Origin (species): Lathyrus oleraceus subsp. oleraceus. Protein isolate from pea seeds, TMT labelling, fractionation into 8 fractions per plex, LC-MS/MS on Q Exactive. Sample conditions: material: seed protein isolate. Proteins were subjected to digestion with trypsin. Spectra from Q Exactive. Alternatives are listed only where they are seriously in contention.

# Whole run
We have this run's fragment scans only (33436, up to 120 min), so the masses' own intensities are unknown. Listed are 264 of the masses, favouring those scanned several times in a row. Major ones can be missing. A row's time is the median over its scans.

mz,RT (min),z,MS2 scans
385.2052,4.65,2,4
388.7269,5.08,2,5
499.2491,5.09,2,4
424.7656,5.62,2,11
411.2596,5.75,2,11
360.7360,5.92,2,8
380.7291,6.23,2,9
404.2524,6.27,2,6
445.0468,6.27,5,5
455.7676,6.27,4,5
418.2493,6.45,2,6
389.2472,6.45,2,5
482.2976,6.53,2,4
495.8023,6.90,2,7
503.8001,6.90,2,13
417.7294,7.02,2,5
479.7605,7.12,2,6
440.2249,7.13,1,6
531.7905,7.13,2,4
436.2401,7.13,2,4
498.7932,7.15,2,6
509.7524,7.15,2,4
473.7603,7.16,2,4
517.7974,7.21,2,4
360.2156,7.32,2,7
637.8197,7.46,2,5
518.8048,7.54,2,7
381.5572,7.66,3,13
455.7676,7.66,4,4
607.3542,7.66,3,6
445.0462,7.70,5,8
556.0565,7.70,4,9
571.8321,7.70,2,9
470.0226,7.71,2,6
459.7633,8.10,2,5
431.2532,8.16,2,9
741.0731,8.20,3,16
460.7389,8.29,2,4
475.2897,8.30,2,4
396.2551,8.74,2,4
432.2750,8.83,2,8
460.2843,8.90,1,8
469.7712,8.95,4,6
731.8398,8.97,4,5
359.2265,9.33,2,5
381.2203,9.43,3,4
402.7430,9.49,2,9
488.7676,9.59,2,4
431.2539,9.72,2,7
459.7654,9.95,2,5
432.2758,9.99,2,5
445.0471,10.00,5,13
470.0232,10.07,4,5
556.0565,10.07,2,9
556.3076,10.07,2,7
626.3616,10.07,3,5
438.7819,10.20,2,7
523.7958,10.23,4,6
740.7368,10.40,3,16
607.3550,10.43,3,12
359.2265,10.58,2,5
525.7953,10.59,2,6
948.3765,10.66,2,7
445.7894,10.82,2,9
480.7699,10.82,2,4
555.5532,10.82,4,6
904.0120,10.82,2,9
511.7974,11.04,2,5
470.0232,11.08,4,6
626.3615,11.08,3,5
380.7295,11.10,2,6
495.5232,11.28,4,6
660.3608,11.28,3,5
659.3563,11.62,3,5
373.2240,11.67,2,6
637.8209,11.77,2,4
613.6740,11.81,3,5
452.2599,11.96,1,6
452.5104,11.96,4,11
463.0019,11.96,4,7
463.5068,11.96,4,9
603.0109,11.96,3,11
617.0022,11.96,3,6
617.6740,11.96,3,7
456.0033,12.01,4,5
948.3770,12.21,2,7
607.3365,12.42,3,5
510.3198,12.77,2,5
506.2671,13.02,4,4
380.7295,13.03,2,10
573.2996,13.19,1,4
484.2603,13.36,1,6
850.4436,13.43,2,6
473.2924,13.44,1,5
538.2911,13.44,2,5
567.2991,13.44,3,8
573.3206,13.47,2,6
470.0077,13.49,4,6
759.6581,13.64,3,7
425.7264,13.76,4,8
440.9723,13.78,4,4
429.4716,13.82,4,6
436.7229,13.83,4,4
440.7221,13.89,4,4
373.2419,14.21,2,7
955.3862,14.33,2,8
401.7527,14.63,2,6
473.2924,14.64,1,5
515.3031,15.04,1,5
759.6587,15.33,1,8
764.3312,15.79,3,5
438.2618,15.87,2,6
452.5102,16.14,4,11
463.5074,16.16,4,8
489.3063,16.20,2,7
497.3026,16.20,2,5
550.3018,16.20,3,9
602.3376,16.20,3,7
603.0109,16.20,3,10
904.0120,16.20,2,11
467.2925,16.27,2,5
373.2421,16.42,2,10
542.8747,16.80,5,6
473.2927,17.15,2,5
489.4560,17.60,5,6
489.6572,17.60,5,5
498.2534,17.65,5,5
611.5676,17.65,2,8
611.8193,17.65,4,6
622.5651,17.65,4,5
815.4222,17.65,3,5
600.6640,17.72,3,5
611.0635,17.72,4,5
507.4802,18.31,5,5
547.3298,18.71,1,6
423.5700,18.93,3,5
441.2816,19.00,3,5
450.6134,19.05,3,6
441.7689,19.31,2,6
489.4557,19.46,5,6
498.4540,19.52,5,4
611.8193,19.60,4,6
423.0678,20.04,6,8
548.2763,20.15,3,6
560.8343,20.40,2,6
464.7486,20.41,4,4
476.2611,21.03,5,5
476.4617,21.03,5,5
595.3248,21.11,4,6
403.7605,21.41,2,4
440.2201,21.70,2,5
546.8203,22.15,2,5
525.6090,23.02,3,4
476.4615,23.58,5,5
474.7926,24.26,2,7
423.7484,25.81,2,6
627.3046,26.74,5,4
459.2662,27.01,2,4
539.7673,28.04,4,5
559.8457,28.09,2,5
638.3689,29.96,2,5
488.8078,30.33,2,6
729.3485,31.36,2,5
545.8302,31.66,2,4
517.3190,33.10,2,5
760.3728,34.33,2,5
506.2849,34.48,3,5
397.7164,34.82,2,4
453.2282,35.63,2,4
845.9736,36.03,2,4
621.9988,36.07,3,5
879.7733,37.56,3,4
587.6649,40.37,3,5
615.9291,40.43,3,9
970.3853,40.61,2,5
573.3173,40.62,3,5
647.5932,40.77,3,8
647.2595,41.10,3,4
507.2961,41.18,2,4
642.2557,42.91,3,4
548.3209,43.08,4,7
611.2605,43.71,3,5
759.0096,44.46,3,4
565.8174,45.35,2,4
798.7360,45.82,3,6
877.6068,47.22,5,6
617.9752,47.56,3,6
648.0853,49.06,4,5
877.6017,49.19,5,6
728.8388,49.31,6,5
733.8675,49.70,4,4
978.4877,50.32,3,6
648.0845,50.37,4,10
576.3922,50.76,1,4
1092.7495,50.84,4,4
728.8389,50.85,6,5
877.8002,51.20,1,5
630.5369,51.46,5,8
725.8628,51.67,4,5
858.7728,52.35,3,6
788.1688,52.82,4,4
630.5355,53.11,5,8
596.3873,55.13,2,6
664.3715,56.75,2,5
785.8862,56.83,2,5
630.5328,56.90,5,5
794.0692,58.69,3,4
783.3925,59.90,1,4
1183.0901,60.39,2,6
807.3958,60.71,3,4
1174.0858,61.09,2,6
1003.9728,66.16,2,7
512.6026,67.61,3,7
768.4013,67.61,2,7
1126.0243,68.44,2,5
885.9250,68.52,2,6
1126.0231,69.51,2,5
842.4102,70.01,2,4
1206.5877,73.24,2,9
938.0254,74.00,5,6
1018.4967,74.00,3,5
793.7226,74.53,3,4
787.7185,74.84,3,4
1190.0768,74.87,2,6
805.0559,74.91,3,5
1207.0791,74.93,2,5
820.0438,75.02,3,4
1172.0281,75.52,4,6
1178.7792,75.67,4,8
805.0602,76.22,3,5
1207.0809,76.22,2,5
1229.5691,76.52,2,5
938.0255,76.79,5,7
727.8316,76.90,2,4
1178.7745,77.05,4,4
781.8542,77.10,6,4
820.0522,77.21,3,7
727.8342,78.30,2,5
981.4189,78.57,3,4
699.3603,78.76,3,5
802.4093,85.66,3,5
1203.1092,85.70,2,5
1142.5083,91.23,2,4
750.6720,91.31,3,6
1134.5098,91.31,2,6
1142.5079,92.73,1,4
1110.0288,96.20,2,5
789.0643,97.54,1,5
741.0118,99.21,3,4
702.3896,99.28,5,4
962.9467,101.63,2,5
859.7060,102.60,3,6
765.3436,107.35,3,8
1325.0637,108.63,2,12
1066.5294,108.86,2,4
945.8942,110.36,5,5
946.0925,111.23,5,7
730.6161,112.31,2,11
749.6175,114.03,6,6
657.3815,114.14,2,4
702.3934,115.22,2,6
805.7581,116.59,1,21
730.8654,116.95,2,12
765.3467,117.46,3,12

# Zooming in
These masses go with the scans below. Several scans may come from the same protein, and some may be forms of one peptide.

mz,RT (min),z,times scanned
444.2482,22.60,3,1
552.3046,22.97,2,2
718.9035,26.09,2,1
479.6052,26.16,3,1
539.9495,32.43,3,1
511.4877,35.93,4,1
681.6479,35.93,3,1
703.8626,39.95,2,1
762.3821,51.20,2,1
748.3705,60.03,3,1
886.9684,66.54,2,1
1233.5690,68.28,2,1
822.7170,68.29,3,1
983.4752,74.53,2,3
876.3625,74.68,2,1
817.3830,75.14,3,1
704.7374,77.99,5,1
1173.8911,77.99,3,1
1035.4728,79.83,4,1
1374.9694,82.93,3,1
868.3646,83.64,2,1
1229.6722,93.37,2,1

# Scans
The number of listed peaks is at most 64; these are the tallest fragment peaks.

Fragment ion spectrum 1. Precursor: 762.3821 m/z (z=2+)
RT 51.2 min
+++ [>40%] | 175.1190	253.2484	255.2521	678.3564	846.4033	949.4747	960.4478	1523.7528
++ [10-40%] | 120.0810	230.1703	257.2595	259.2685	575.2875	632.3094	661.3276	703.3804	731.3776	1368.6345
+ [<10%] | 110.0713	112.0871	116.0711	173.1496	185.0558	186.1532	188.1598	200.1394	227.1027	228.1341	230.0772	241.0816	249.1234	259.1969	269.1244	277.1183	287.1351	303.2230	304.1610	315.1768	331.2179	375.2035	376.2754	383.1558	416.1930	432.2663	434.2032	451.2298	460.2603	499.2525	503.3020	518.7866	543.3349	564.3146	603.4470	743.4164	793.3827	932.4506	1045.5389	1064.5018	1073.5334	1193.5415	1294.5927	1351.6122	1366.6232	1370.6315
Explained peaks: 175.1190 is y1 +R | 304.1610 is y2 +E | 451.2298 is y3 +F | 564.3146 is y4 +L | 678.3564 is y5 +N | 793.3827 is y6 +D | 949.4747 is y8 +GV | 1064.5018 is y9 +D | 1193.5415 is y10 +E | 331.2179 is b1 +[TMT6plex]-T | 460.2603 is b2 +E | 575.2875 is b3 +D | 632.3094 is b4 +G | 731.3776 is b5 +V | 846.4033 is b6 +D | 960.4478 is b7 +N | 1073.5334 is b8 +L | 287.1351 is y2-NH3 | 434.2032 is y3-NH3 | 661.3276 is y5-NH3 | 932.4506 is y8-NH3 | 303.2230 is a1 | 432.2663 is a2 | 703.3804 is a5 | 1045.5389 is a8 | 1523.7528 is parent | 200.1394 is int NL-CO | 228.1341 is int NL | 230.0772 is int DN | 249.1234 is int FE-CO | 277.1183 is int FE | 375.2035 is int NLF | 112.0871 is immonium R-NH3 | 120.0810 is immonium F | 230.1703 is cleaved tag
Best candidate: [TMT6plex]-TEDGVDNLFER, probability 0.99

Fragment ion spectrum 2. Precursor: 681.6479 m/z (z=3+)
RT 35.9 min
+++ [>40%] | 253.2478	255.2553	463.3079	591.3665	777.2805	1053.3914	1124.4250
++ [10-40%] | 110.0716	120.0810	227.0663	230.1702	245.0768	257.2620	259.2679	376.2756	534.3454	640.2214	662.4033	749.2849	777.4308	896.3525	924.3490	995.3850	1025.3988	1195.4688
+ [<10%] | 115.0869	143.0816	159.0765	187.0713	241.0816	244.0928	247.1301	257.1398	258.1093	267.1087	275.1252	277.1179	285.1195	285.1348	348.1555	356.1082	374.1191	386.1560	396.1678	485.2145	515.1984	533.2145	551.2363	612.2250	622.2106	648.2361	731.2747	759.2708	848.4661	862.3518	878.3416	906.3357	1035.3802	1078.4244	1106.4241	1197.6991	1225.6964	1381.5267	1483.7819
Explained peaks: 376.2756 is y1 +K[TMT6plex] | 463.3079 is y2 +S | 534.3454 is y3 +A | 591.3665 is y4 +G | 662.4033 is y5 +A | 777.4308 is y6 +D | 848.4661 is y7 +A | 245.0768 is b2 +[Acetyl]-SD | 374.1191 is b3 +E | 640.2214 is b5 +EH | 777.2805 is b6 +H | 924.3490 is b7 +F | 1053.3914 is b8 +E | 1124.4250 is b9 +A | 1195.4688 is b10 +A | 1381.5267 is b12 +AD | 227.0663 is b2-H2O | 356.1082 is b3-H2O | 622.2106 is b5-H2O | 759.2708 is b6-H2O | 906.3357 is b7-H2O | 1035.3802 is b8-H2O | 1106.4241 is b9-H2O | 612.2250 is a5 | 749.2849 is a6 | 896.3525 is a7 | 1025.3988 is a8 | 115.0869 is int AA-CO | 143.0816 is int AA | 159.0765 is int AS | 187.0713 is int AD | 244.0928 is int DAG | 247.1301 is int HH-CO | 257.1398 is int HF-CO | 258.1093 is int AAD | 267.1087 is int EH | 275.1252 is int HH | 277.1179 is int FE | 285.1348 is int HF | 348.1555 is int FEA | 485.2145 is int HFEA | 533.2145 is int EEHH | 551.2363 is int EHHF | 110.0716 is immonium H | 120.0810 is immonium F | 230.1702 is cleaved tag
Best candidate: [Acetyl]-SDEEHHFEAAADAGASK[TMT6plex], probability 0.99

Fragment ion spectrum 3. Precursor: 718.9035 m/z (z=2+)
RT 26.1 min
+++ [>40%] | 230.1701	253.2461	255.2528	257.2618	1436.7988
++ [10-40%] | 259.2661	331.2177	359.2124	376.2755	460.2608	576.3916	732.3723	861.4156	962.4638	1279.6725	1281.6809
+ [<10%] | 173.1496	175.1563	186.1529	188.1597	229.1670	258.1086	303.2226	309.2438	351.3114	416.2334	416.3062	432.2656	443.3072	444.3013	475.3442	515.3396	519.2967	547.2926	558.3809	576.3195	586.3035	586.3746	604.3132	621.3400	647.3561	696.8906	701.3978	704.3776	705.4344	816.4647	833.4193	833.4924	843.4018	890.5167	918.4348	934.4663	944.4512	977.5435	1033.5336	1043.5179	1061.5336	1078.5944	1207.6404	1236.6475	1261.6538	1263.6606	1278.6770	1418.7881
Explained peaks: 376.2755 is y1 +K[TMT6plex] | 475.3442 is y2 +V | 576.3916 is y3 +T | 705.4344 is y4 +E | 833.4924 is y5 +Q | 890.5167 is y6 +G | 977.5435 is y7 +S | 1078.5944 is y8 +T | 359.2124 is b1 +[TMT6plex]-E | 460.2608 is b2 +T | 547.2926 is b3 +S | 604.3132 is b4 +G | 732.3723 is b5 +Q | 861.4156 is b6 +E | 962.4638 is b7 +T | 1061.5336 is b8 +V | 558.3809 is y3-H2O | 816.4647 is y5-NH3 | 586.3035 is b4-H2O | 843.4018 is b6-H2O | 944.4512 is b7-H2O | 1043.5179 is b8-H2O | 331.2177 is a1 | 432.2656 is a2 | 519.2967 is a3 | 576.3195 is a4 | 704.3776 is a5 | 833.4193 is a6 | 934.4663 is a7 | 1033.5336 is a8 | 1436.7988 is parent | 230.1701 is cleaved tag
Best candidate: [TMT6plex]-ETSGQETVK[TMT6plex], probability 0.99

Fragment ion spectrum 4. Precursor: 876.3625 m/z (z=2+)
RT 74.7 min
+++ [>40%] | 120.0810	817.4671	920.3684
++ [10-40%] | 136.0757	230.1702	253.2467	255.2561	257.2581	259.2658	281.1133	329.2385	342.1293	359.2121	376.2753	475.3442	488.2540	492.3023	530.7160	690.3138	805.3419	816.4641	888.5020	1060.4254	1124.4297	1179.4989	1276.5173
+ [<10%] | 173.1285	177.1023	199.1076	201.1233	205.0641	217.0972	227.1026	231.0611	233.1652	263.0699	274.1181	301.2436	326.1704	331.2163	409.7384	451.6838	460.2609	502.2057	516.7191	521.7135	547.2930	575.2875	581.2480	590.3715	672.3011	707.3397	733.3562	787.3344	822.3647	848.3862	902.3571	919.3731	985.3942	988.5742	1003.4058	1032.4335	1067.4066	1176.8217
Explained peaks: 281.1133 is y2 +FD | 359.2121 is b1 +[TMT6plex]-E | 488.2540 is b2 +E | 575.2875 is b3 +S | 690.3138 is b4 +D | 805.3419 is b5 +D | 920.3684 is b6 +D | 1067.4066 is b7 +M[Oxidation] | 1124.4297 is b8 +G | 672.3011 is b4-H2O | 787.3344 is b5-H2O | 902.3571 is b6-H2O | 1003.4058 is b7-CH4SO | 1060.4254 is b8-CH4SO | 331.2163 is a1 | 460.2609 is a2 | 547.2930 is a3 | 120.0810 is immonium F | 230.1702 is cleaved tag
Best candidate: [TMT6plex]-EESDDDM[Oxidation]GFSLFD, probability 0.99
Another precursor seems to contribute: [TMT6plex]-VYPLDAVYDTPEDVPEDVK[TMT6plex] (3+), giving 376.2753 is y1 | 475.3442 is y2 | 492.3023 is b2 | 590.3715 is y3 | 816.4641 is y5 | 817.4671 is b5 | 888.5020 is b6

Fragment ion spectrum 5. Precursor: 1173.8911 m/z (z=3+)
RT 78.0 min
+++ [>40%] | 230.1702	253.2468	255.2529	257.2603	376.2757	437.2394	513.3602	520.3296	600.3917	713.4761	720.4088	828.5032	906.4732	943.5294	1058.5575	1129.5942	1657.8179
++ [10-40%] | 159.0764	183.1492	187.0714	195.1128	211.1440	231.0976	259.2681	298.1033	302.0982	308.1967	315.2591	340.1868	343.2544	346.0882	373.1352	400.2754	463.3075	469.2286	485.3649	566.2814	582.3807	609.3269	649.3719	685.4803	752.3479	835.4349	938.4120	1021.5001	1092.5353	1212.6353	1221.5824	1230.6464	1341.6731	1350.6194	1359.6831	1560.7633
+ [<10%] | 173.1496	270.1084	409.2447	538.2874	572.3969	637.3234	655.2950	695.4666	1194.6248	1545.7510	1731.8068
Explained peaks: 376.2757 is y1 +K[TMT6plex] | 463.3075 is y2 +S | 520.3296 is y3 +G | 649.3719 is y4 +E | 720.4088 is y5 +A | 835.4349 is y6 +D | 906.4732 is y7 +A | 1021.5001 is y8 +D | 1092.5353 is y9 +A | 1221.5824 is y10 +E | 1350.6194 is y11 +E | 1560.7633 is y13 +PL | 1657.8179 is y14 +P | 343.2544 is b1 +[TMT6plex]-L | 400.2754 is b2 +G | 513.3602 is b3 +L | 600.3917 is b4 +S | 713.4761 is b5 +I | 828.5032 is b6 +D | 943.5294 is b7 +D | 1058.5575 is b8 +D | 1129.5942 is b9 +A | 1230.6464 is b10 +T | 1359.6831 is b11 +E | 1545.7510 is b13 +AD | 1731.8068 is b15 +AD | 582.3807 is b4-H2O | 695.4666 is b5-H2O | 1212.6353 is b10-H2O | 1341.6731 is b11-H2O | 315.2591 is a1 | 485.3649 is a3 | 572.3969 is a4 | 685.4803 is a5 | 159.0764 is int DA-CO | 183.1492 is int PL-CO | 187.0714 is int DA | 195.1128 is int PP | 211.1440 is int PL | 231.0976 is int TE | 302.0982 is int DDA | 308.1967 is int PPL | 340.1868 is int PLE | 346.0882 is int DDD | 373.1352 is int ADAD | 437.2394 is int PPLE | 469.2286 is int PLEE | 566.2814 is int PPLEE | 637.3234 is int PPLEEA | 655.2950 is int PLEEAD | 230.1702 is cleaved tag
Best candidate: [TMT6plex]-LGLSIDDDATEADADMPPLEEADADAEGSK[TMT6plex], probability 0.99

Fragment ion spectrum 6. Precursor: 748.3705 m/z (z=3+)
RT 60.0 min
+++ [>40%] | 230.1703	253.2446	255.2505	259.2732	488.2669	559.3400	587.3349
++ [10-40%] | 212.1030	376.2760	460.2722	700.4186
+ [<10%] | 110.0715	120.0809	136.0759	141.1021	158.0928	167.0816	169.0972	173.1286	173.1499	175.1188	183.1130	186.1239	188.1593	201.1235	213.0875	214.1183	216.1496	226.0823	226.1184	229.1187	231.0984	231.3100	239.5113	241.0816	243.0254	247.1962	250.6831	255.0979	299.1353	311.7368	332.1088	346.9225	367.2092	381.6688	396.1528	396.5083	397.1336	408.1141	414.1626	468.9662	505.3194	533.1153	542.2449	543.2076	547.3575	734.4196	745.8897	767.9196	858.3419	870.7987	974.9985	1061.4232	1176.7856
Explained peaks: none made
Best candidate: unassigned

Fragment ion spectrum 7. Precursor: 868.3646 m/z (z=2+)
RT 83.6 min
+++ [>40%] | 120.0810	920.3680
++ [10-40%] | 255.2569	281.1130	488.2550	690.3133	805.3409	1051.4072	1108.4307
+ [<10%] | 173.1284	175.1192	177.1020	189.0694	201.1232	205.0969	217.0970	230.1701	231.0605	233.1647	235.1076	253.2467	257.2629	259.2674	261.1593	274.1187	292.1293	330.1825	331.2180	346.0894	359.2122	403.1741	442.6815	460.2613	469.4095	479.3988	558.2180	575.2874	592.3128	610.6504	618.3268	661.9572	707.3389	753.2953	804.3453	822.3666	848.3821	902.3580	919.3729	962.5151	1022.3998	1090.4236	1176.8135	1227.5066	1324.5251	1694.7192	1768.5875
Relative to scan 4, the neutral mass is about 16.00 Da lighter. Recurring here: that scan's b1, b2, b3, b4, b5, b6 and y2. Moved by the same mass: that scan's b7 to 1051.4072, b8 to 1108.4307.
Explained peaks: 281.1130 is y2 +FD | 359.2122 is b1 +[TMT6plex]-E | 488.2550 is b2 +E | 575.2874 is b3 +S | 690.3133 is b4 +D | 805.3409 is b5 +D | 920.3680 is b6 +D | 1051.4072 is b7 +M | 1108.4307 is b8 +G | 902.3580 is b6-H2O | 1090.4236 is b8-H2O | 1324.5251 is b10-H2O | 331.2180 is a1 | 460.2613 is a2 | 173.1284 is int SL-CO | 177.1020 is int GF-CO | 189.0694 is int MG | 201.1232 is int SL | 205.0969 is int GF | 217.0970 is int FS-H2O | 231.0605 is int DD | 233.1647 is int LF-CO | 235.1076 is int FS | 261.1593 is int LF | 274.1187 is int GFS-H2O | 292.1293 is int GFS | 346.0894 is int DDD | 120.0810 is immonium F | 230.1701 is cleaved tag
Best candidate: [TMT6plex]-EESDDDMGFSLFD, probability 0.99

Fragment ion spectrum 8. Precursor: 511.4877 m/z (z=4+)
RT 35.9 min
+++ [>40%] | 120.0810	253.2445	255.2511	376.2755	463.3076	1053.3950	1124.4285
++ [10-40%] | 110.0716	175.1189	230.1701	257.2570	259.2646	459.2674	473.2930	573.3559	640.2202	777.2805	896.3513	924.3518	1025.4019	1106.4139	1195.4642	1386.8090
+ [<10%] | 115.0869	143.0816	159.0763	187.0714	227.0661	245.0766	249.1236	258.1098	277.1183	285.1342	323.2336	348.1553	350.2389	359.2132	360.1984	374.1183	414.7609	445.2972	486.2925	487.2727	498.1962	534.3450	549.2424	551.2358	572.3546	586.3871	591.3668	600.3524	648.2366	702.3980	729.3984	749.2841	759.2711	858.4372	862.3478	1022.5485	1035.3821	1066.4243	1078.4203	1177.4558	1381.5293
The same neutral mass as scan 2, in a different charge state and at about the same time. The peaks in common include scan 2's b8, b9, b10, b12, y1, y2, y3 and y4.
Explained peaks: 376.2755 is y1 +K[TMT6plex] | 463.3076 is y2 +S | 534.3450 is y3 +A | 591.3668 is y4 +G | 245.0766 is b2 +[Acetyl]-SD | 374.1183 is b3 +E | 640.2202 is b5 +EH | 777.2805 is b6 +H | 924.3518 is b7 +F | 1053.3950 is b8 +E | 1124.4285 is b9 +A | 1195.4642 is b10 +A | 1381.5293 is b12 +AD | 445.2972 is y2-H2O | 573.3559 is y4-H2O | 227.0661 is b2-H2O | 759.2711 is b6-H2O | 1035.3821 is b8-H2O | 1106.4139 is b9-H2O | 1177.4558 is b10-H2O | 749.2841 is a6 | 896.3513 is a7 | 1025.4019 is a8 | 115.0869 is int AA-CO | 143.0816 is int AA | 159.0763 is int AS | 187.0714 is int AD | 249.1236 is int FE-CO | 258.1098 is int AAD | 277.1183 is int FE | 285.1342 is int HF | 348.1553 is int FEA | 551.2358 is int EHHF | 110.0716 is immonium H | 120.0810 is immonium F | 230.1701 is cleaved tag
Best candidate: [Acetyl]-SDEEHHFEAAADAGASK[TMT6plex], probability 0.99

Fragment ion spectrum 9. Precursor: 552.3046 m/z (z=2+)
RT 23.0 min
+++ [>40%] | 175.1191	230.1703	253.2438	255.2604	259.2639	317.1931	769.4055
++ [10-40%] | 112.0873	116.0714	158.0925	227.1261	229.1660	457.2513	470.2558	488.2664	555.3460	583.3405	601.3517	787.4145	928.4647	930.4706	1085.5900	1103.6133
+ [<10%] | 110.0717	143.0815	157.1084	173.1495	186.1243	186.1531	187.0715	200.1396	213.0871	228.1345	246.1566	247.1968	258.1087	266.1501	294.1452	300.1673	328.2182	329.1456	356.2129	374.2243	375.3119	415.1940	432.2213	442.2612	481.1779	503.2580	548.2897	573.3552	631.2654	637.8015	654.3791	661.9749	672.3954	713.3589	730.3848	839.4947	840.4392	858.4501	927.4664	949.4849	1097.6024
Explained peaks: 175.1191 is y1 +R | 432.2213 is y4 +AAD | 503.2580 is y5 +A | 730.3848 is y7 +NL | 787.4145 is y8 +G | 374.2243 is b2 +[TMT6plex]-SG | 488.2664 is b3 +N | 601.3517 is b4 +L | 672.3954 is b5 +A | 157.1084 is y1-H2O | 158.0925 is y1-NH3 | 415.1940 is y4-NH3 | 713.3589 is y7-NH3 | 356.2129 is b2-H2O | 470.2558 is b3-H2O | 583.3405 is b4-H2O | 654.3791 is b5-H2O | 573.3552 is a4 | 258.1087 is int AAD | 329.1456 is int AAAD | 112.0873 is immonium R-NH3 | 230.1703 is cleaved tag
Best candidate: [TMT6plex]-SGNLAAADR, probability 0.85

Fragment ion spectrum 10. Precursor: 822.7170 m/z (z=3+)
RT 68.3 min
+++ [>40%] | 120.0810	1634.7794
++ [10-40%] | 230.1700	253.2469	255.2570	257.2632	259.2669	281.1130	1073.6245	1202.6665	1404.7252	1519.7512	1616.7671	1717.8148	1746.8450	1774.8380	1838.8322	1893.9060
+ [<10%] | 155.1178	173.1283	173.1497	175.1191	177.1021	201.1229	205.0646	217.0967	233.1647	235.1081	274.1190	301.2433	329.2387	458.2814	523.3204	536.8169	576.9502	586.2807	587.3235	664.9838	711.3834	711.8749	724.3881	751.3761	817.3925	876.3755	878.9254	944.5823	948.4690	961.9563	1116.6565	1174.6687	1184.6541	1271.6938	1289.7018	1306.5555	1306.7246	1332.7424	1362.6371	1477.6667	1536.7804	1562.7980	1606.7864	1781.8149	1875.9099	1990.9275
Relative to scan 4, the neutral mass is about 714.42 Da heavier. Shared peaks include that scan's y2. Moved by the same mass: scan 4's b1 to 1073.6245 (b5 here), b2 to 1202.6665 (b6 here), b3 to 1289.7018 (b7 here), b4 to 1404.7252 (b8 here), b5 to 1519.7512 (b9 here).
Explained peaks: 281.1130 is y2 +FD | 329.2387 is b1 +[TMT6plex]-V | 458.2814 is b2 +E | 587.3235 is b3 +E | 944.5823 is b4 +K[TMT6plex] | 1073.6245 is b5 +E | 1202.6665 is b6 +E | 1289.7018 is b7 +S | 1404.7252 is b8 +D | 1519.7512 is b9 +D | 1634.7794 is b10 +D | 1781.8149 is b11 +M[Oxidation] | 1838.8322 is b12 +G | 1184.6541 is b6-H2O | 1271.6938 is b7-H2O | 751.3761 is b9-H2O^2+ | 1616.7671 is b10-H2O | 1717.8148 is b11-CH4SO | 1774.8380 is b12-CH4SO | 301.2433 is a1 | 1174.6687 is a6 | 1606.7864 is a10 | 173.1283 is int SL-CO | 201.1229 is int SL | 205.0646 is int M[Oxidation]G | 217.0967 is int FS-H2O | 235.1081 is int FS | 120.0810 is immonium F | 230.1700 is cleaved tag
Best candidate: [TMT6plex]-VEEK[TMT6plex]EESDDDM[Oxidation]GFSLFD, probability 0.99

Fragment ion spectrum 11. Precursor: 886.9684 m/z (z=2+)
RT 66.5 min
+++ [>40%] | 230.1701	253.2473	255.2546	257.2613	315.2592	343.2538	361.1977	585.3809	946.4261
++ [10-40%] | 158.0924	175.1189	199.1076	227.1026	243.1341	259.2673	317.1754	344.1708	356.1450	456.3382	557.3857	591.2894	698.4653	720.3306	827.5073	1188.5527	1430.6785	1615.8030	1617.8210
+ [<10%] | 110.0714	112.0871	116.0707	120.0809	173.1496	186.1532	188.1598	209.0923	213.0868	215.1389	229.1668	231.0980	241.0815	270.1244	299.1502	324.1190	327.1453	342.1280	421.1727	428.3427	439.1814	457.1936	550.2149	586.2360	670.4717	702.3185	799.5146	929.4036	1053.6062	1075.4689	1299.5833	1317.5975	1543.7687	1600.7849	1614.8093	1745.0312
Explained peaks: 175.1189 is y1 +R | 361.1977 is y2 +W | 591.2894 is y4 +TE | 720.3306 is y5 +E | 946.4261 is y7 +PE | 1075.4689 is y8 +E | 1188.5527 is y9 +I | 1317.5975 is y10 +E | 1430.6785 is y11 +I | 343.2538 is b1 +[TMT6plex]-L | 456.3382 is b2 +I | 585.3809 is b3 +E | 698.4653 is b4 +I | 827.5073 is b5 +E | 1053.6062 is b7 +PE | 158.0924 is y1-NH3 | 344.1708 is y2-NH3 | 702.3185 is y5-H2O | 929.4036 is y7-NH3 | 1299.5833 is y10-H2O | 315.2592 is a1 | 428.3427 is a2 | 557.3857 is a3 | 670.4717 is a4 | 799.5146 is a5 | 199.1076 is int EP-CO | 209.0923 is int EP-H2O | 213.0868 is int ET-H2O | 215.1389 is int IE-CO | 227.1026 is int EP | 231.0980 is int ET | 243.1341 is int IE | 356.1450 is int EPE | 457.1936 is int PEET | 586.2360 is int PEETE | 112.0871 is immonium R-NH3 | 230.1701 is cleaved tag
Best candidate: [TMT6plex]-LIEIEPEETEWR, probability 0.99

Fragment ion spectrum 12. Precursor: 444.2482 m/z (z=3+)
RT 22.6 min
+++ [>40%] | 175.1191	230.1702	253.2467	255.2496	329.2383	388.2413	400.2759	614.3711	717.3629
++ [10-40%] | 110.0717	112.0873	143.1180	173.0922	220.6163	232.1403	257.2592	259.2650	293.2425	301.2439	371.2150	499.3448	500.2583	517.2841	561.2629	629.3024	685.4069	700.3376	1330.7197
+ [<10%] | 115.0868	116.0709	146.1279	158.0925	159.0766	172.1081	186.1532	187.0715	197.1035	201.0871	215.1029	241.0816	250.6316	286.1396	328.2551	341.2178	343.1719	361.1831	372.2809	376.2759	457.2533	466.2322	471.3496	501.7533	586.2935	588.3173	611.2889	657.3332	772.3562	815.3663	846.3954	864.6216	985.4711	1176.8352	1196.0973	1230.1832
Explained peaks: 175.1191 is y1 +R | 388.2413 is y3 +GR | 517.2841 is y4 +E | 717.3629 is y6 +AE | 466.2322 is y8^2+ +VD | 501.7533 is y9^2+ +A | 329.2383 is b1 +[TMT6plex]-V | 400.2759 is b2 +A | 499.3448 is b3 +V | 614.3711 is b4 +D | 685.4069 is b5 +A | 158.0925 is y1-NH3 | 371.2150 is y3-NH3 | 500.2583 is y4-NH3 | 250.6316 is y4-NH3^2+ | 629.3024 is y5-NH3 | 700.3376 is y6-NH3 | 815.3663 is y7-NH3 | 985.4711 is y9-NH3 | 301.2439 is a1 | 372.2809 is a2 | 471.3496 is a3 | 1330.7197 is parent | 159.0766 is int DA-CO | 173.0922 is int AE-CO | 187.0715 is int DA | 201.0871 is int AE | 215.1029 is int VD | 286.1396 is int AVD | 343.1719 is int EGR | 112.0873 is immonium R-NH3 | 230.1702 is cleaved tag
Best candidate: [TMT6plex]-VAVDAEEGRR, probability 0.99

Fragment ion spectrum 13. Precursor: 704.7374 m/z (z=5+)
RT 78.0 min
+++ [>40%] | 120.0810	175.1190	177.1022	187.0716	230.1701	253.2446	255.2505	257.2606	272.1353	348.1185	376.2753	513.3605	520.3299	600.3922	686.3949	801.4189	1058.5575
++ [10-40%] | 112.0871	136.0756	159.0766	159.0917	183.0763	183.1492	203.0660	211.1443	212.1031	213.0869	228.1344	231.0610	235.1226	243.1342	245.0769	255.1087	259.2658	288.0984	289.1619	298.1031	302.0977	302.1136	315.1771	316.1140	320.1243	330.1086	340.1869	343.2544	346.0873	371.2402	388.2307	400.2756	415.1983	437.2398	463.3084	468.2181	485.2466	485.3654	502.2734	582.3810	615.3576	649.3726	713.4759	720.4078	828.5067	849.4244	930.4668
Same neutral mass as scan 5, at another charge and at about the same time. Shared peaks include scan 5's b5, b6, b8, y1, y2, y3, y4 and y5.
Explained peaks: 376.2753 is y1 +K[TMT6plex] | 463.3084 is y2 +S | 520.3299 is y3 +G | 649.3726 is y4 +E | 720.4078 is y5 +A | 343.2544 is b1 +[TMT6plex]-L | 400.2756 is b2 +G | 513.3605 is b3 +L | 600.3922 is b4 +S | 713.4759 is b5 +I | 828.5067 is b6 +D | 1058.5575 is b8 +DD | 582.3810 is b4-H2O | 485.3654 is a3 | 298.1031 is int EAD-H2O | 302.0977 is int DDA | 316.1140 is int EAD | 340.1869 is int PLE | 346.0873 is int DDD | 437.2398 is int PPLE | 230.1701 is cleaved tag
Best candidate: [TMT6plex]-LGLSIDDDATEADADMPPLEEADADAEGSK[TMT6plex], probability 0.90

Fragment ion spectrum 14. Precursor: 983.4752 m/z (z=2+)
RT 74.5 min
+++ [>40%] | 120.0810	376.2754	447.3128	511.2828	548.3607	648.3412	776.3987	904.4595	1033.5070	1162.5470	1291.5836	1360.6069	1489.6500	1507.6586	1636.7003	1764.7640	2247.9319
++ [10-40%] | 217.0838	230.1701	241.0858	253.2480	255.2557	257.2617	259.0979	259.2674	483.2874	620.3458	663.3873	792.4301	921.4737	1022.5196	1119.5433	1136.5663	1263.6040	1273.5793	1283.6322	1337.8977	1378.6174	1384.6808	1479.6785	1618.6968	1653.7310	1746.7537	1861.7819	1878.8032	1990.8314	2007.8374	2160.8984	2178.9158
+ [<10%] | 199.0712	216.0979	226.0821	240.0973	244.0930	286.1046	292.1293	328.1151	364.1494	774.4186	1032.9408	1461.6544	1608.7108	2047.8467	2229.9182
Explained peaks: none made
Best candidate: none found
Some peaks fit a peptide that may have been co-isolated: [TMT6plex]-SGHHQQEEESEEQNEGNSVLSGFSSEFLAQTFNTEEDTAK[TMT6plex] (5+), giving 376.2754 is y1 | 447.3128 is y2 | 511.2828 is b3 | 548.3607 is y3 | 648.3412 is b4 | 663.3873 is y4 | 776.3987 is b5 | 792.4301 is y5 | 904.4595 is b6 | 921.4737 is y6 | 1022.5196 is y7 | 1033.5070 is b7 | 1136.5663 is y8 | 1162.5470 is b8 | 1283.6322 is y9 | 1291.5836 is b9 | 1378.6174 is b10 | 1384.6808 is y10 | 1507.6586 is b11 | 1636.7003 is b12 | 1764.7640 is b13 | 1878.8032 is b14 | 2007.8374 is b15 | 2178.9158 is b17

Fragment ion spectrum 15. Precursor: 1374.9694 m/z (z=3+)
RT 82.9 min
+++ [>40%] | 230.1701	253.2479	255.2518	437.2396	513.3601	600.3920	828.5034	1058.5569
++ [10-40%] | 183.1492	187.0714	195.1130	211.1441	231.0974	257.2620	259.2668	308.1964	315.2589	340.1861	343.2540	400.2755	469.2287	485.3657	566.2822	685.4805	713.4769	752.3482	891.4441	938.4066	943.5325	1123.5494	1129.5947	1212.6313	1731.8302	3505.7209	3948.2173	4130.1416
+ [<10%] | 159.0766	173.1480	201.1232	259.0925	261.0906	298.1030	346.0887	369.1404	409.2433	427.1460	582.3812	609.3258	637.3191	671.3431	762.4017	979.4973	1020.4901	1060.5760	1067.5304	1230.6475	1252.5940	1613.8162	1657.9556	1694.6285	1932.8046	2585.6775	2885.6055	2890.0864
Compared with scan 5, the neutral mass is about 603.23 Da heavier. Recurring here: scan 5's b3, b4, b5, b6, b7, b8, b9 and b10. Moved by the same mass: that scan's y1 to 979.4973 (y6 here), y3 to 1123.5494 (y8 here), y4 to 1252.5940 (y9 here).
Explained peaks: 979.4973 is y6 | 1123.5494 is y8 +GS | 1252.5940 is y9 +E | 343.2540 is b1 +[TMT6plex]-L | 400.2755 is b2 +G | 513.3601 is b3 +L | 600.3920 is b4 +S | 713.4769 is b5 +I | 828.5034 is b6 +D | 943.5325 is b7 +D | 1058.5569 is b8 +D | 1129.5947 is b9 +A | 1230.6475 is b10 +T | 582.3812 is b4-H2O | 1212.6313 is b10-H2O | 315.2589 is a1 | 485.3657 is a3 | 685.4805 is a5 | 159.0766 is int DA-CO | 183.1492 is int PL-CO | 187.0714 is int DA | 195.1130 is int PP | 201.1232 is int LS | 211.1441 is int PL | 231.0974 is int TE | 259.0925 is int EE | 261.0906 is int ME | 308.1964 is int PPL | 340.1861 is int PLE | 346.0887 is int DDD | 437.2396 is int PPLE | 469.2287 is int PLEE | 566.2822 is int PPLEE | 637.3191 is int PPLEEA | 230.1701 is cleaved tag
Best candidate: [TMT6plex]-LGLSIDDDATEADADMPPLEEADADAEGSK[TMT6plex]MEEVD, probability 0.90

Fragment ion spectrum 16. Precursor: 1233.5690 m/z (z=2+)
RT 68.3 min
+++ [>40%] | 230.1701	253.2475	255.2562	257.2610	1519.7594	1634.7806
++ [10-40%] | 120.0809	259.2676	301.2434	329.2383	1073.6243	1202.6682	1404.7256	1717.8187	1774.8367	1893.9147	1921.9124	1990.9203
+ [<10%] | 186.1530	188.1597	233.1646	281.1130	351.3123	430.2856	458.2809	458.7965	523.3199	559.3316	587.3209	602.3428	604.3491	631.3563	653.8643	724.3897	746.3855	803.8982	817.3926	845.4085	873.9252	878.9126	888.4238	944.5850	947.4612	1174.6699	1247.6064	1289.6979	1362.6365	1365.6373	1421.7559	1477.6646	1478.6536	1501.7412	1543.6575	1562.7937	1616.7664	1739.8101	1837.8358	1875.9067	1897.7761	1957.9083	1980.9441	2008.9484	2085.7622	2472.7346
Same neutral mass as scan 10, at another charge and at about the same time. The peaks in common include that scan's b4, b5, b6, b7, b8, b9, b10 and y2.
Explained peaks: 281.1130 is y2 +FD | 329.2383 is b1 +[TMT6plex]-V | 458.2809 is b2 +E | 587.3209 is b3 +E | 944.5850 is b4 +K[TMT6plex] | 1073.6243 is b5 +E | 1202.6682 is b6 +E | 1289.6979 is b7 +S | 1404.7256 is b8 +D | 1519.7594 is b9 +D | 1634.7806 is b10 +D | 1501.7412 is b9-H2O | 1616.7664 is b10-H2O | 1717.8187 is b11-CH4SO | 1774.8367 is b12-CH4SO | 1921.9124 is b13-CH4SO | 2008.9484 is b14-CH4SO | 301.2434 is a1 | 430.2856 is a2 | 559.3316 is a3 | 1174.6699 is a6 | 120.0809 is immonium F | 230.1701 is cleaved tag
Best candidate: [TMT6plex]-VEEK[TMT6plex]EESDDDM[Oxidation]GFSLFD, probability 0.99

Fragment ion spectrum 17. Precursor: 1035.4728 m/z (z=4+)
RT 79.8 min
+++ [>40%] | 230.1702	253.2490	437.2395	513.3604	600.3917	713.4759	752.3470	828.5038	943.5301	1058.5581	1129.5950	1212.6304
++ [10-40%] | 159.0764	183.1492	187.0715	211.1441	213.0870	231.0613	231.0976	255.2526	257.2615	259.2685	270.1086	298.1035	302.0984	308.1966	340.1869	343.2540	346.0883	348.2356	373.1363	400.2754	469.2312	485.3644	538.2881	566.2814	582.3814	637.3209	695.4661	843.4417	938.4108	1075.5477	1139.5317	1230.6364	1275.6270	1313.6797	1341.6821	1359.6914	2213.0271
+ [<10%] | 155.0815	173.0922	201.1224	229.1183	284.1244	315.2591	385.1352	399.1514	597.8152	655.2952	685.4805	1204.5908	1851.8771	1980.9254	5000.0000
Against scan 15, the neutral mass is about 15.98 Da heavier. Recurring here: that scan's b3, b4, b5, b6, b7, b8, b9 and b10.
Explained peaks: 343.2540 is b1 +[TMT6plex]-L | 400.2754 is b2 +G | 513.3604 is b3 +L | 600.3917 is b4 +S | 713.4759 is b5 +I | 828.5038 is b6 +D | 943.5301 is b7 +D | 1058.5581 is b8 +D | 1129.5950 is b9 +A | 1230.6364 is b10 +T | 1359.6914 is b11 +E | 1075.5477 is y8-CH4SO | 1204.5908 is y9-CH4SO | 1275.6270 is y10-CH4SO | 2213.0271 is y19-CH4SO | 582.3814 is b4-H2O | 695.4661 is b5-H2O | 1212.6304 is b10-H2O | 1341.6821 is b11-H2O | 315.2591 is a1 | 485.3644 is a3 | 685.4805 is a5 | 155.0815 is int AT-H2O | 159.0764 is int DA-CO | 173.0922 is int AT | 183.1492 is int PL-CO | 187.0715 is int DA | 201.1224 is int LS | 211.1441 is int PL | 213.0870 is int TE-H2O | 229.1183 is int ID | 231.0613 is int DD | 231.0976 is int TE | 302.0984 is int DDA | 308.1966 is int PPL | 340.1869 is int PLE | 346.0883 is int DDD | 373.1363 is int ADAD | 437.2395 is int PPLE | 469.2312 is int PLEE | 566.2814 is int PPLEE | 637.3209 is int PPLEEA | 655.2952 is int PLEEAD | 230.1702 is cleaved tag
Best candidate: [TMT6plex]-LGLSIDDDATEADADMPPLEEADADAEGSK[TMT6plex]M[Oxidation]EEVD, probability 0.85

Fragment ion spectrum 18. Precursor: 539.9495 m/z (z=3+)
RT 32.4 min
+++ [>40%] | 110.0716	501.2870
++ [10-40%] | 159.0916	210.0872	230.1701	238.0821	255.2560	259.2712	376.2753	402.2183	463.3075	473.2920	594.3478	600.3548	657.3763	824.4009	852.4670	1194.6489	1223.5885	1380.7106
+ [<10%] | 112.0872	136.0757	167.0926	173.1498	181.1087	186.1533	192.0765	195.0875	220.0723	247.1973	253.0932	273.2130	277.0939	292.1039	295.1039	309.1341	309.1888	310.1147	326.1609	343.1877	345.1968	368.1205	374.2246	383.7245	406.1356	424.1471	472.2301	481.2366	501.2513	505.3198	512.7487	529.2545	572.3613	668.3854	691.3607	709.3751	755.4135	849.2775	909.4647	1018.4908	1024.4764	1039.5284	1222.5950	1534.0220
Explained peaks: 376.2753 is y1 +K[TMT6plex] | 463.3075 is y2 +S | 594.3478 is y3 +M | 709.3751 is y4 +D | 824.4009 is y5 +D | 481.2366 is y6^2+ +H | 1018.4908 is y7 +G | 345.1968 is b1 +[TMT6plex]-D | 402.2183 is b2 +G | 501.2870 is b3 +V | 600.3548 is b4 +V | 657.3763 is b5 +G | 909.4647 is b7 +HD | 512.7487 is b8^2+ +D | 691.3607 is y4-H2O | 472.2301 is y6-H2O^2+ | 374.2246 is a2 | 473.2920 is a3 | 572.3613 is a4 | 167.0926 is int GH-CO | 195.0875 is int GH | 253.0932 is int HD | 310.1147 is int GHD | 368.1205 is int HDD | 110.0716 is immonium H | 230.1701 is cleaved tag
Best candidate: [TMT6plex]-DGVVGHDDMSK[TMT6plex], probability 0.99

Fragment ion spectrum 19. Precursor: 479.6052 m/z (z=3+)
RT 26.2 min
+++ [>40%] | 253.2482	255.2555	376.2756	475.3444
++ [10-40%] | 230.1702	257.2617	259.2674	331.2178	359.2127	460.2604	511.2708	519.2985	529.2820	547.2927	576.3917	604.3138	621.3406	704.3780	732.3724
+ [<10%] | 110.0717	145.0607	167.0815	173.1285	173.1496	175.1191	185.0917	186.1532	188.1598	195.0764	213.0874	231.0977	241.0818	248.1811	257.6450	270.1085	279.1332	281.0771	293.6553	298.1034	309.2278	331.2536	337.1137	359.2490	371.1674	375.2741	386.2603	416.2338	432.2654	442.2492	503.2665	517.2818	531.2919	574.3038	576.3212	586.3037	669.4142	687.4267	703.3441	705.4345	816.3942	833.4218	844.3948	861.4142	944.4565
Same neutral mass as scan 3, in a different charge state and at about the same time. Recurring here: that scan's b3, b4, b5, b6, y1, y2, y3 and y4.
Explained peaks: 376.2756 is y1 +K[TMT6plex] | 475.3444 is y2 +V | 576.3917 is y3 +T | 705.4345 is y4 +E | 359.2127 is b1 +[TMT6plex]-E | 460.2604 is b2 +T | 547.2927 is b3 +S | 604.3138 is b4 +G | 732.3724 is b5 +Q | 861.4142 is b6 +E | 359.2490 is y1-NH3 | 687.4267 is y4-H2O | 531.2919 is y8-NH3^2+ | 442.2492 is b2-H2O | 529.2820 is b3-H2O | 586.3037 is b4-H2O | 844.3948 is b6-NH3 | 944.4565 is b7-H2O | 331.2178 is a1 | 432.2654 is a2 | 519.2985 is a3 | 576.3212 is a4 | 704.3780 is a5 | 833.4218 is a6 | 145.0607 is int SG | 213.0874 is int ET-H2O | 231.0977 is int ET | 230.1702 is cleaved tag
Best candidate: [TMT6plex]-ETSGQETVK[TMT6plex], probability 0.99

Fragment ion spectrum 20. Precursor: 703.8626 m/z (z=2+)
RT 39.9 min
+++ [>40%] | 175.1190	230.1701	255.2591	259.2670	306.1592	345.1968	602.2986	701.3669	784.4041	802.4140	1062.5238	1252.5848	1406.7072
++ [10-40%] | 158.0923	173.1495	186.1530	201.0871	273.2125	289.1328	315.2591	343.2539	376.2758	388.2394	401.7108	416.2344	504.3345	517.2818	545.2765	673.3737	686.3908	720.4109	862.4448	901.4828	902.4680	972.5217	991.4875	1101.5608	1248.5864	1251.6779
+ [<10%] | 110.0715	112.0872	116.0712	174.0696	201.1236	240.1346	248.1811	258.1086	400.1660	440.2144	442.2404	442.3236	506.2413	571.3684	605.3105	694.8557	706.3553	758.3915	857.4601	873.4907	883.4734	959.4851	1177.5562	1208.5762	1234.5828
Explained peaks: 175.1190 is y1 +R | 306.1592 is y2 +M | 506.2413 is y4 +AE | 605.3105 is y5 +V | 706.3553 is y6 +T | 862.4448 is y8 +GV | 991.4875 is y9 +E | 1062.5238 is y10 +A | 345.1968 is b1 +[TMT6plex]-D | 416.2344 is b2 +A | 545.2765 is b3 +E | 602.2986 is b4 +G | 701.3669 is b5 +V | 802.4140 is b6 +T | 901.4828 is b7 +V | 972.5217 is b8 +A | 1101.5608 is b9 +E | 158.0923 is y1-NH3 | 289.1328 is y2-NH3 | 784.4041 is b6-H2O | 883.4734 is b7-H2O | 388.2394 is a2 | 517.2818 is a3 | 673.3737 is a5 | 873.4907 is a7 | 694.8557 is parent-H2O^2+ | 1406.7072 is parent | 201.0871 is int AE | 201.1236 is int VT | 258.1086 is int AEG | 112.0872 is immonium R-NH3 | 230.1701 is cleaved tag
Best candidate: [TMT6plex]-DAEGVTVAEMR, probability 0.99

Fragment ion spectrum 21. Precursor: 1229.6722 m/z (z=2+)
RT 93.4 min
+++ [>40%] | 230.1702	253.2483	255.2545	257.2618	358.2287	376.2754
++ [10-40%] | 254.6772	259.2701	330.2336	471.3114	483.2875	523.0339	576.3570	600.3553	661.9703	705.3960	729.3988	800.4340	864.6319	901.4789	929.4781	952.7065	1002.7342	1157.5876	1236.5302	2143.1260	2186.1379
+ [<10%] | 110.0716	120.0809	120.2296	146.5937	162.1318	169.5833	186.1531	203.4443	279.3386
Explained peaks: 376.2754 is y1 +K[TMT6plex] | 576.3570 is y3 +AE | 705.3960 is y4 +E | 358.2287 is b1 +[TMT6plex]-Q | 471.3114 is b2 +L | 600.3553 is b3 +E | 729.3988 is b4 +E | 800.4340 is b5 +A | 929.4781 is b6 +E | 1157.5876 is b8 +ID | 330.2336 is a1 | 901.4789 is a6 | 230.1702 is cleaved tag
Best candidate: [TMT6plex]-QLEEAEIDAIVAEIEAEK[TMT6plex], probability 0.99

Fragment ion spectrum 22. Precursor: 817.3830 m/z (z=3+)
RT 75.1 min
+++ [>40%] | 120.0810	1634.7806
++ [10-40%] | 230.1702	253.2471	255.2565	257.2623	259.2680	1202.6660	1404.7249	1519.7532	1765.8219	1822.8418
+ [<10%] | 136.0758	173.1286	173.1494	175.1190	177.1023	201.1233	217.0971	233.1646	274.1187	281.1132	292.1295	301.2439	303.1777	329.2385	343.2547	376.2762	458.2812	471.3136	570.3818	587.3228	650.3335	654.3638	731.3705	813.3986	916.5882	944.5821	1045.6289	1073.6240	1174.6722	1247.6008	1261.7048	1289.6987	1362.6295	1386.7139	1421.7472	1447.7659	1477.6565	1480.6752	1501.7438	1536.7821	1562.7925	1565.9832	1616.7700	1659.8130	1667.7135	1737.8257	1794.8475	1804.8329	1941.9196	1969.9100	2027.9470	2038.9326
Relative to scan 16, this peptide measures about 16.00 Da lighter. The peaks in common include scan 16's b4, b5, b6, b7, b8, b9, b10 and y2.
Explained peaks: 281.1132 is y2 +FD | 329.2385 is b1 +[TMT6plex]-V | 458.2812 is b2 +E | 587.3228 is b3 +E | 944.5821 is b4 +K[TMT6plex] | 1073.6240 is b5 +E | 1202.6660 is b6 +E | 1289.6987 is b7 +S | 1404.7249 is b8 +D | 1519.7532 is b9 +D | 1634.7806 is b10 +D | 1765.8219 is b11 +M | 1822.8418 is b12 +G | 1969.9100 is b13 +F | 1386.7139 is b8-H2O | 1501.7438 is b9-H2O | 1616.7700 is b10-H2O | 1804.8329 is b12-H2O | 2038.9326 is b14-H2O | 301.2439 is a1 | 916.5882 is a4 | 1045.6289 is a5 | 1174.6722 is a6 | 1261.7048 is a7 | 1737.8257 is a11 | 1794.8475 is a12 | 1941.9196 is a13 | 173.1286 is int SL-CO | 201.1233 is int SL | 274.1187 is int GFS-H2O | 292.1295 is int GFS | 120.0810 is immonium F | 230.1702 is cleaved tag
Best candidate: [TMT6plex]-VEEK[TMT6plex]EESDDDMGFSLFD, probability 0.99

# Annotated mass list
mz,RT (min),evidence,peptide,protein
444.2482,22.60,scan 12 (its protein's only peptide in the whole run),[TMT6plex]-VAVDAEEGRR,Importin subunit alpha (A0A9D5A8N7) (rests on one peptide)
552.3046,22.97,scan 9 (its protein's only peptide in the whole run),[TMT6plex]-SGNLAAADR,Smr domain-containing protein (A0A9D5AFN6) (rests on one peptide)
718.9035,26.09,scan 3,[TMT6plex]-ETSGQETVK[TMT6plex],Proteasome subunit alpha type (A0A9D5AU69)
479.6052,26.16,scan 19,[TMT6plex]-ETSGQETVK[TMT6plex],Proteasome subunit alpha type (A0A9D5AU69)
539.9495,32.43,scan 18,[TMT6plex]-DGVVGHDDMSK[TMT6plex],SMP domain-containing protein (A0A9D5A5J4)
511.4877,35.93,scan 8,[Acetyl]-SDEEHHFEAAADAGASK[TMT6plex],Eukaryotic translation initiation factor 5A (A0A9D4X4R1)
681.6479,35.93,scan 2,[Acetyl]-SDEEHHFEAAADAGASK[TMT6plex],Eukaryotic translation initiation factor 5A (A0A9D4X4R1)
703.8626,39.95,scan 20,[TMT6plex]-DAEGVTVAEMR,SMP domain-containing protein (A0A9D5A5J4)
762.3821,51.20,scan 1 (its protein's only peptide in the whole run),[TMT6plex]-TEDGVDNLFER,Methylenetetrahydrofolate reductase (A0A9D5A4J3) (rests on one peptide)
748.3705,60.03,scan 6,unlabelled,-
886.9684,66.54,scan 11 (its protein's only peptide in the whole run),[TMT6plex]-LIEIEPEETEWR,Chloroplast lumen common family protein (A0A9D5B0S9) (rests on one peptide)
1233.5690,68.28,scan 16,[TMT6plex]-VEEK[TMT6plex]EESDDDM[Oxidation]GFSLFD,Uncharacterized protein (A0A9D5AMG1)
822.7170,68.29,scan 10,[TMT6plex]-VEEK[TMT6plex]EESDDDM[Oxidation]GFSLFD,Uncharacterized protein (A0A9D5AMG1)
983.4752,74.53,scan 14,unlabelled,-
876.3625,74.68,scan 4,[TMT6plex]-EESDDDM[Oxidation]GFSLFD,Uncharacterized protein (A0A9D5AMG1)
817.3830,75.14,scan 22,[TMT6plex]-VEEK[TMT6plex]EESDDDMGFSLFD,Uncharacterized protein (A0A9D5AMG1)
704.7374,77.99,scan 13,[TMT6plex]-LGLSIDDDATEADADMPPLEEADADAEGSK[TMT6plex],Histidine kinase/HSP90-like ATPase domain-containing protein (A0A9D5AIS4)
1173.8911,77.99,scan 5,[TMT6plex]-LGLSIDDDATEADADMPPLEEADADAEGSK[TMT6plex],Histidine kinase/HSP90-like ATPase domain-containing protein (A0A9D5AIS4)
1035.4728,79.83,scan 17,[TMT6plex]-LGLSIDDDATEADADMPPLEEADADAEGSK[TMT6plex]M[Oxidation]EEVD,Histidine kinase/HSP90-like ATPase domain-containing protein (A0A9D5AIS4)
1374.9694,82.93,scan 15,[TMT6plex]-LGLSIDDDATEADADMPPLEEADADAEGSK[TMT6plex]MEEVD,Histidine kinase/HSP90-like ATPase domain-containing protein (A0A9D5AIS4)
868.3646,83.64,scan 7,[TMT6plex]-EESDDDMGFSLFD,Uncharacterized protein (A0A9D5AMG1)
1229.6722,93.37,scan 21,[TMT6plex]-QLEEAEIDAIVAEIEAEK[TMT6plex],Proteasome subunit alpha type (A0A9D5AU69)

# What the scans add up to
- Scans 3, 19 and 21: 2 peptides of Proteasome subunit alpha type (KIW84_043071, A0A9D5AU69). These scans cover residues 180-188 and 218-235 of its 249 residues.
- Scans 4, 7, 10, 16 and 22: 2 peptides of Uncharacterized protein (KIW84_057178, A0A9D5AMG1). These scans cover residues 99-115 of its 115 residues.
- Scans 5, 13, 15 and 17: 2 peptides of Histidine kinase/HSP90-like ATPase domain-containing protein (KIW84_054678, A0A9D5AIS4). These scans cover residues 665-699 of its 699 residues.
- Scans 18 and 20: 2 peptides of SMP domain-containing protein (KIW84_063984, A0A9D5A5J4). These scans cover residues 67-77 and 227-237 of its 265 residues.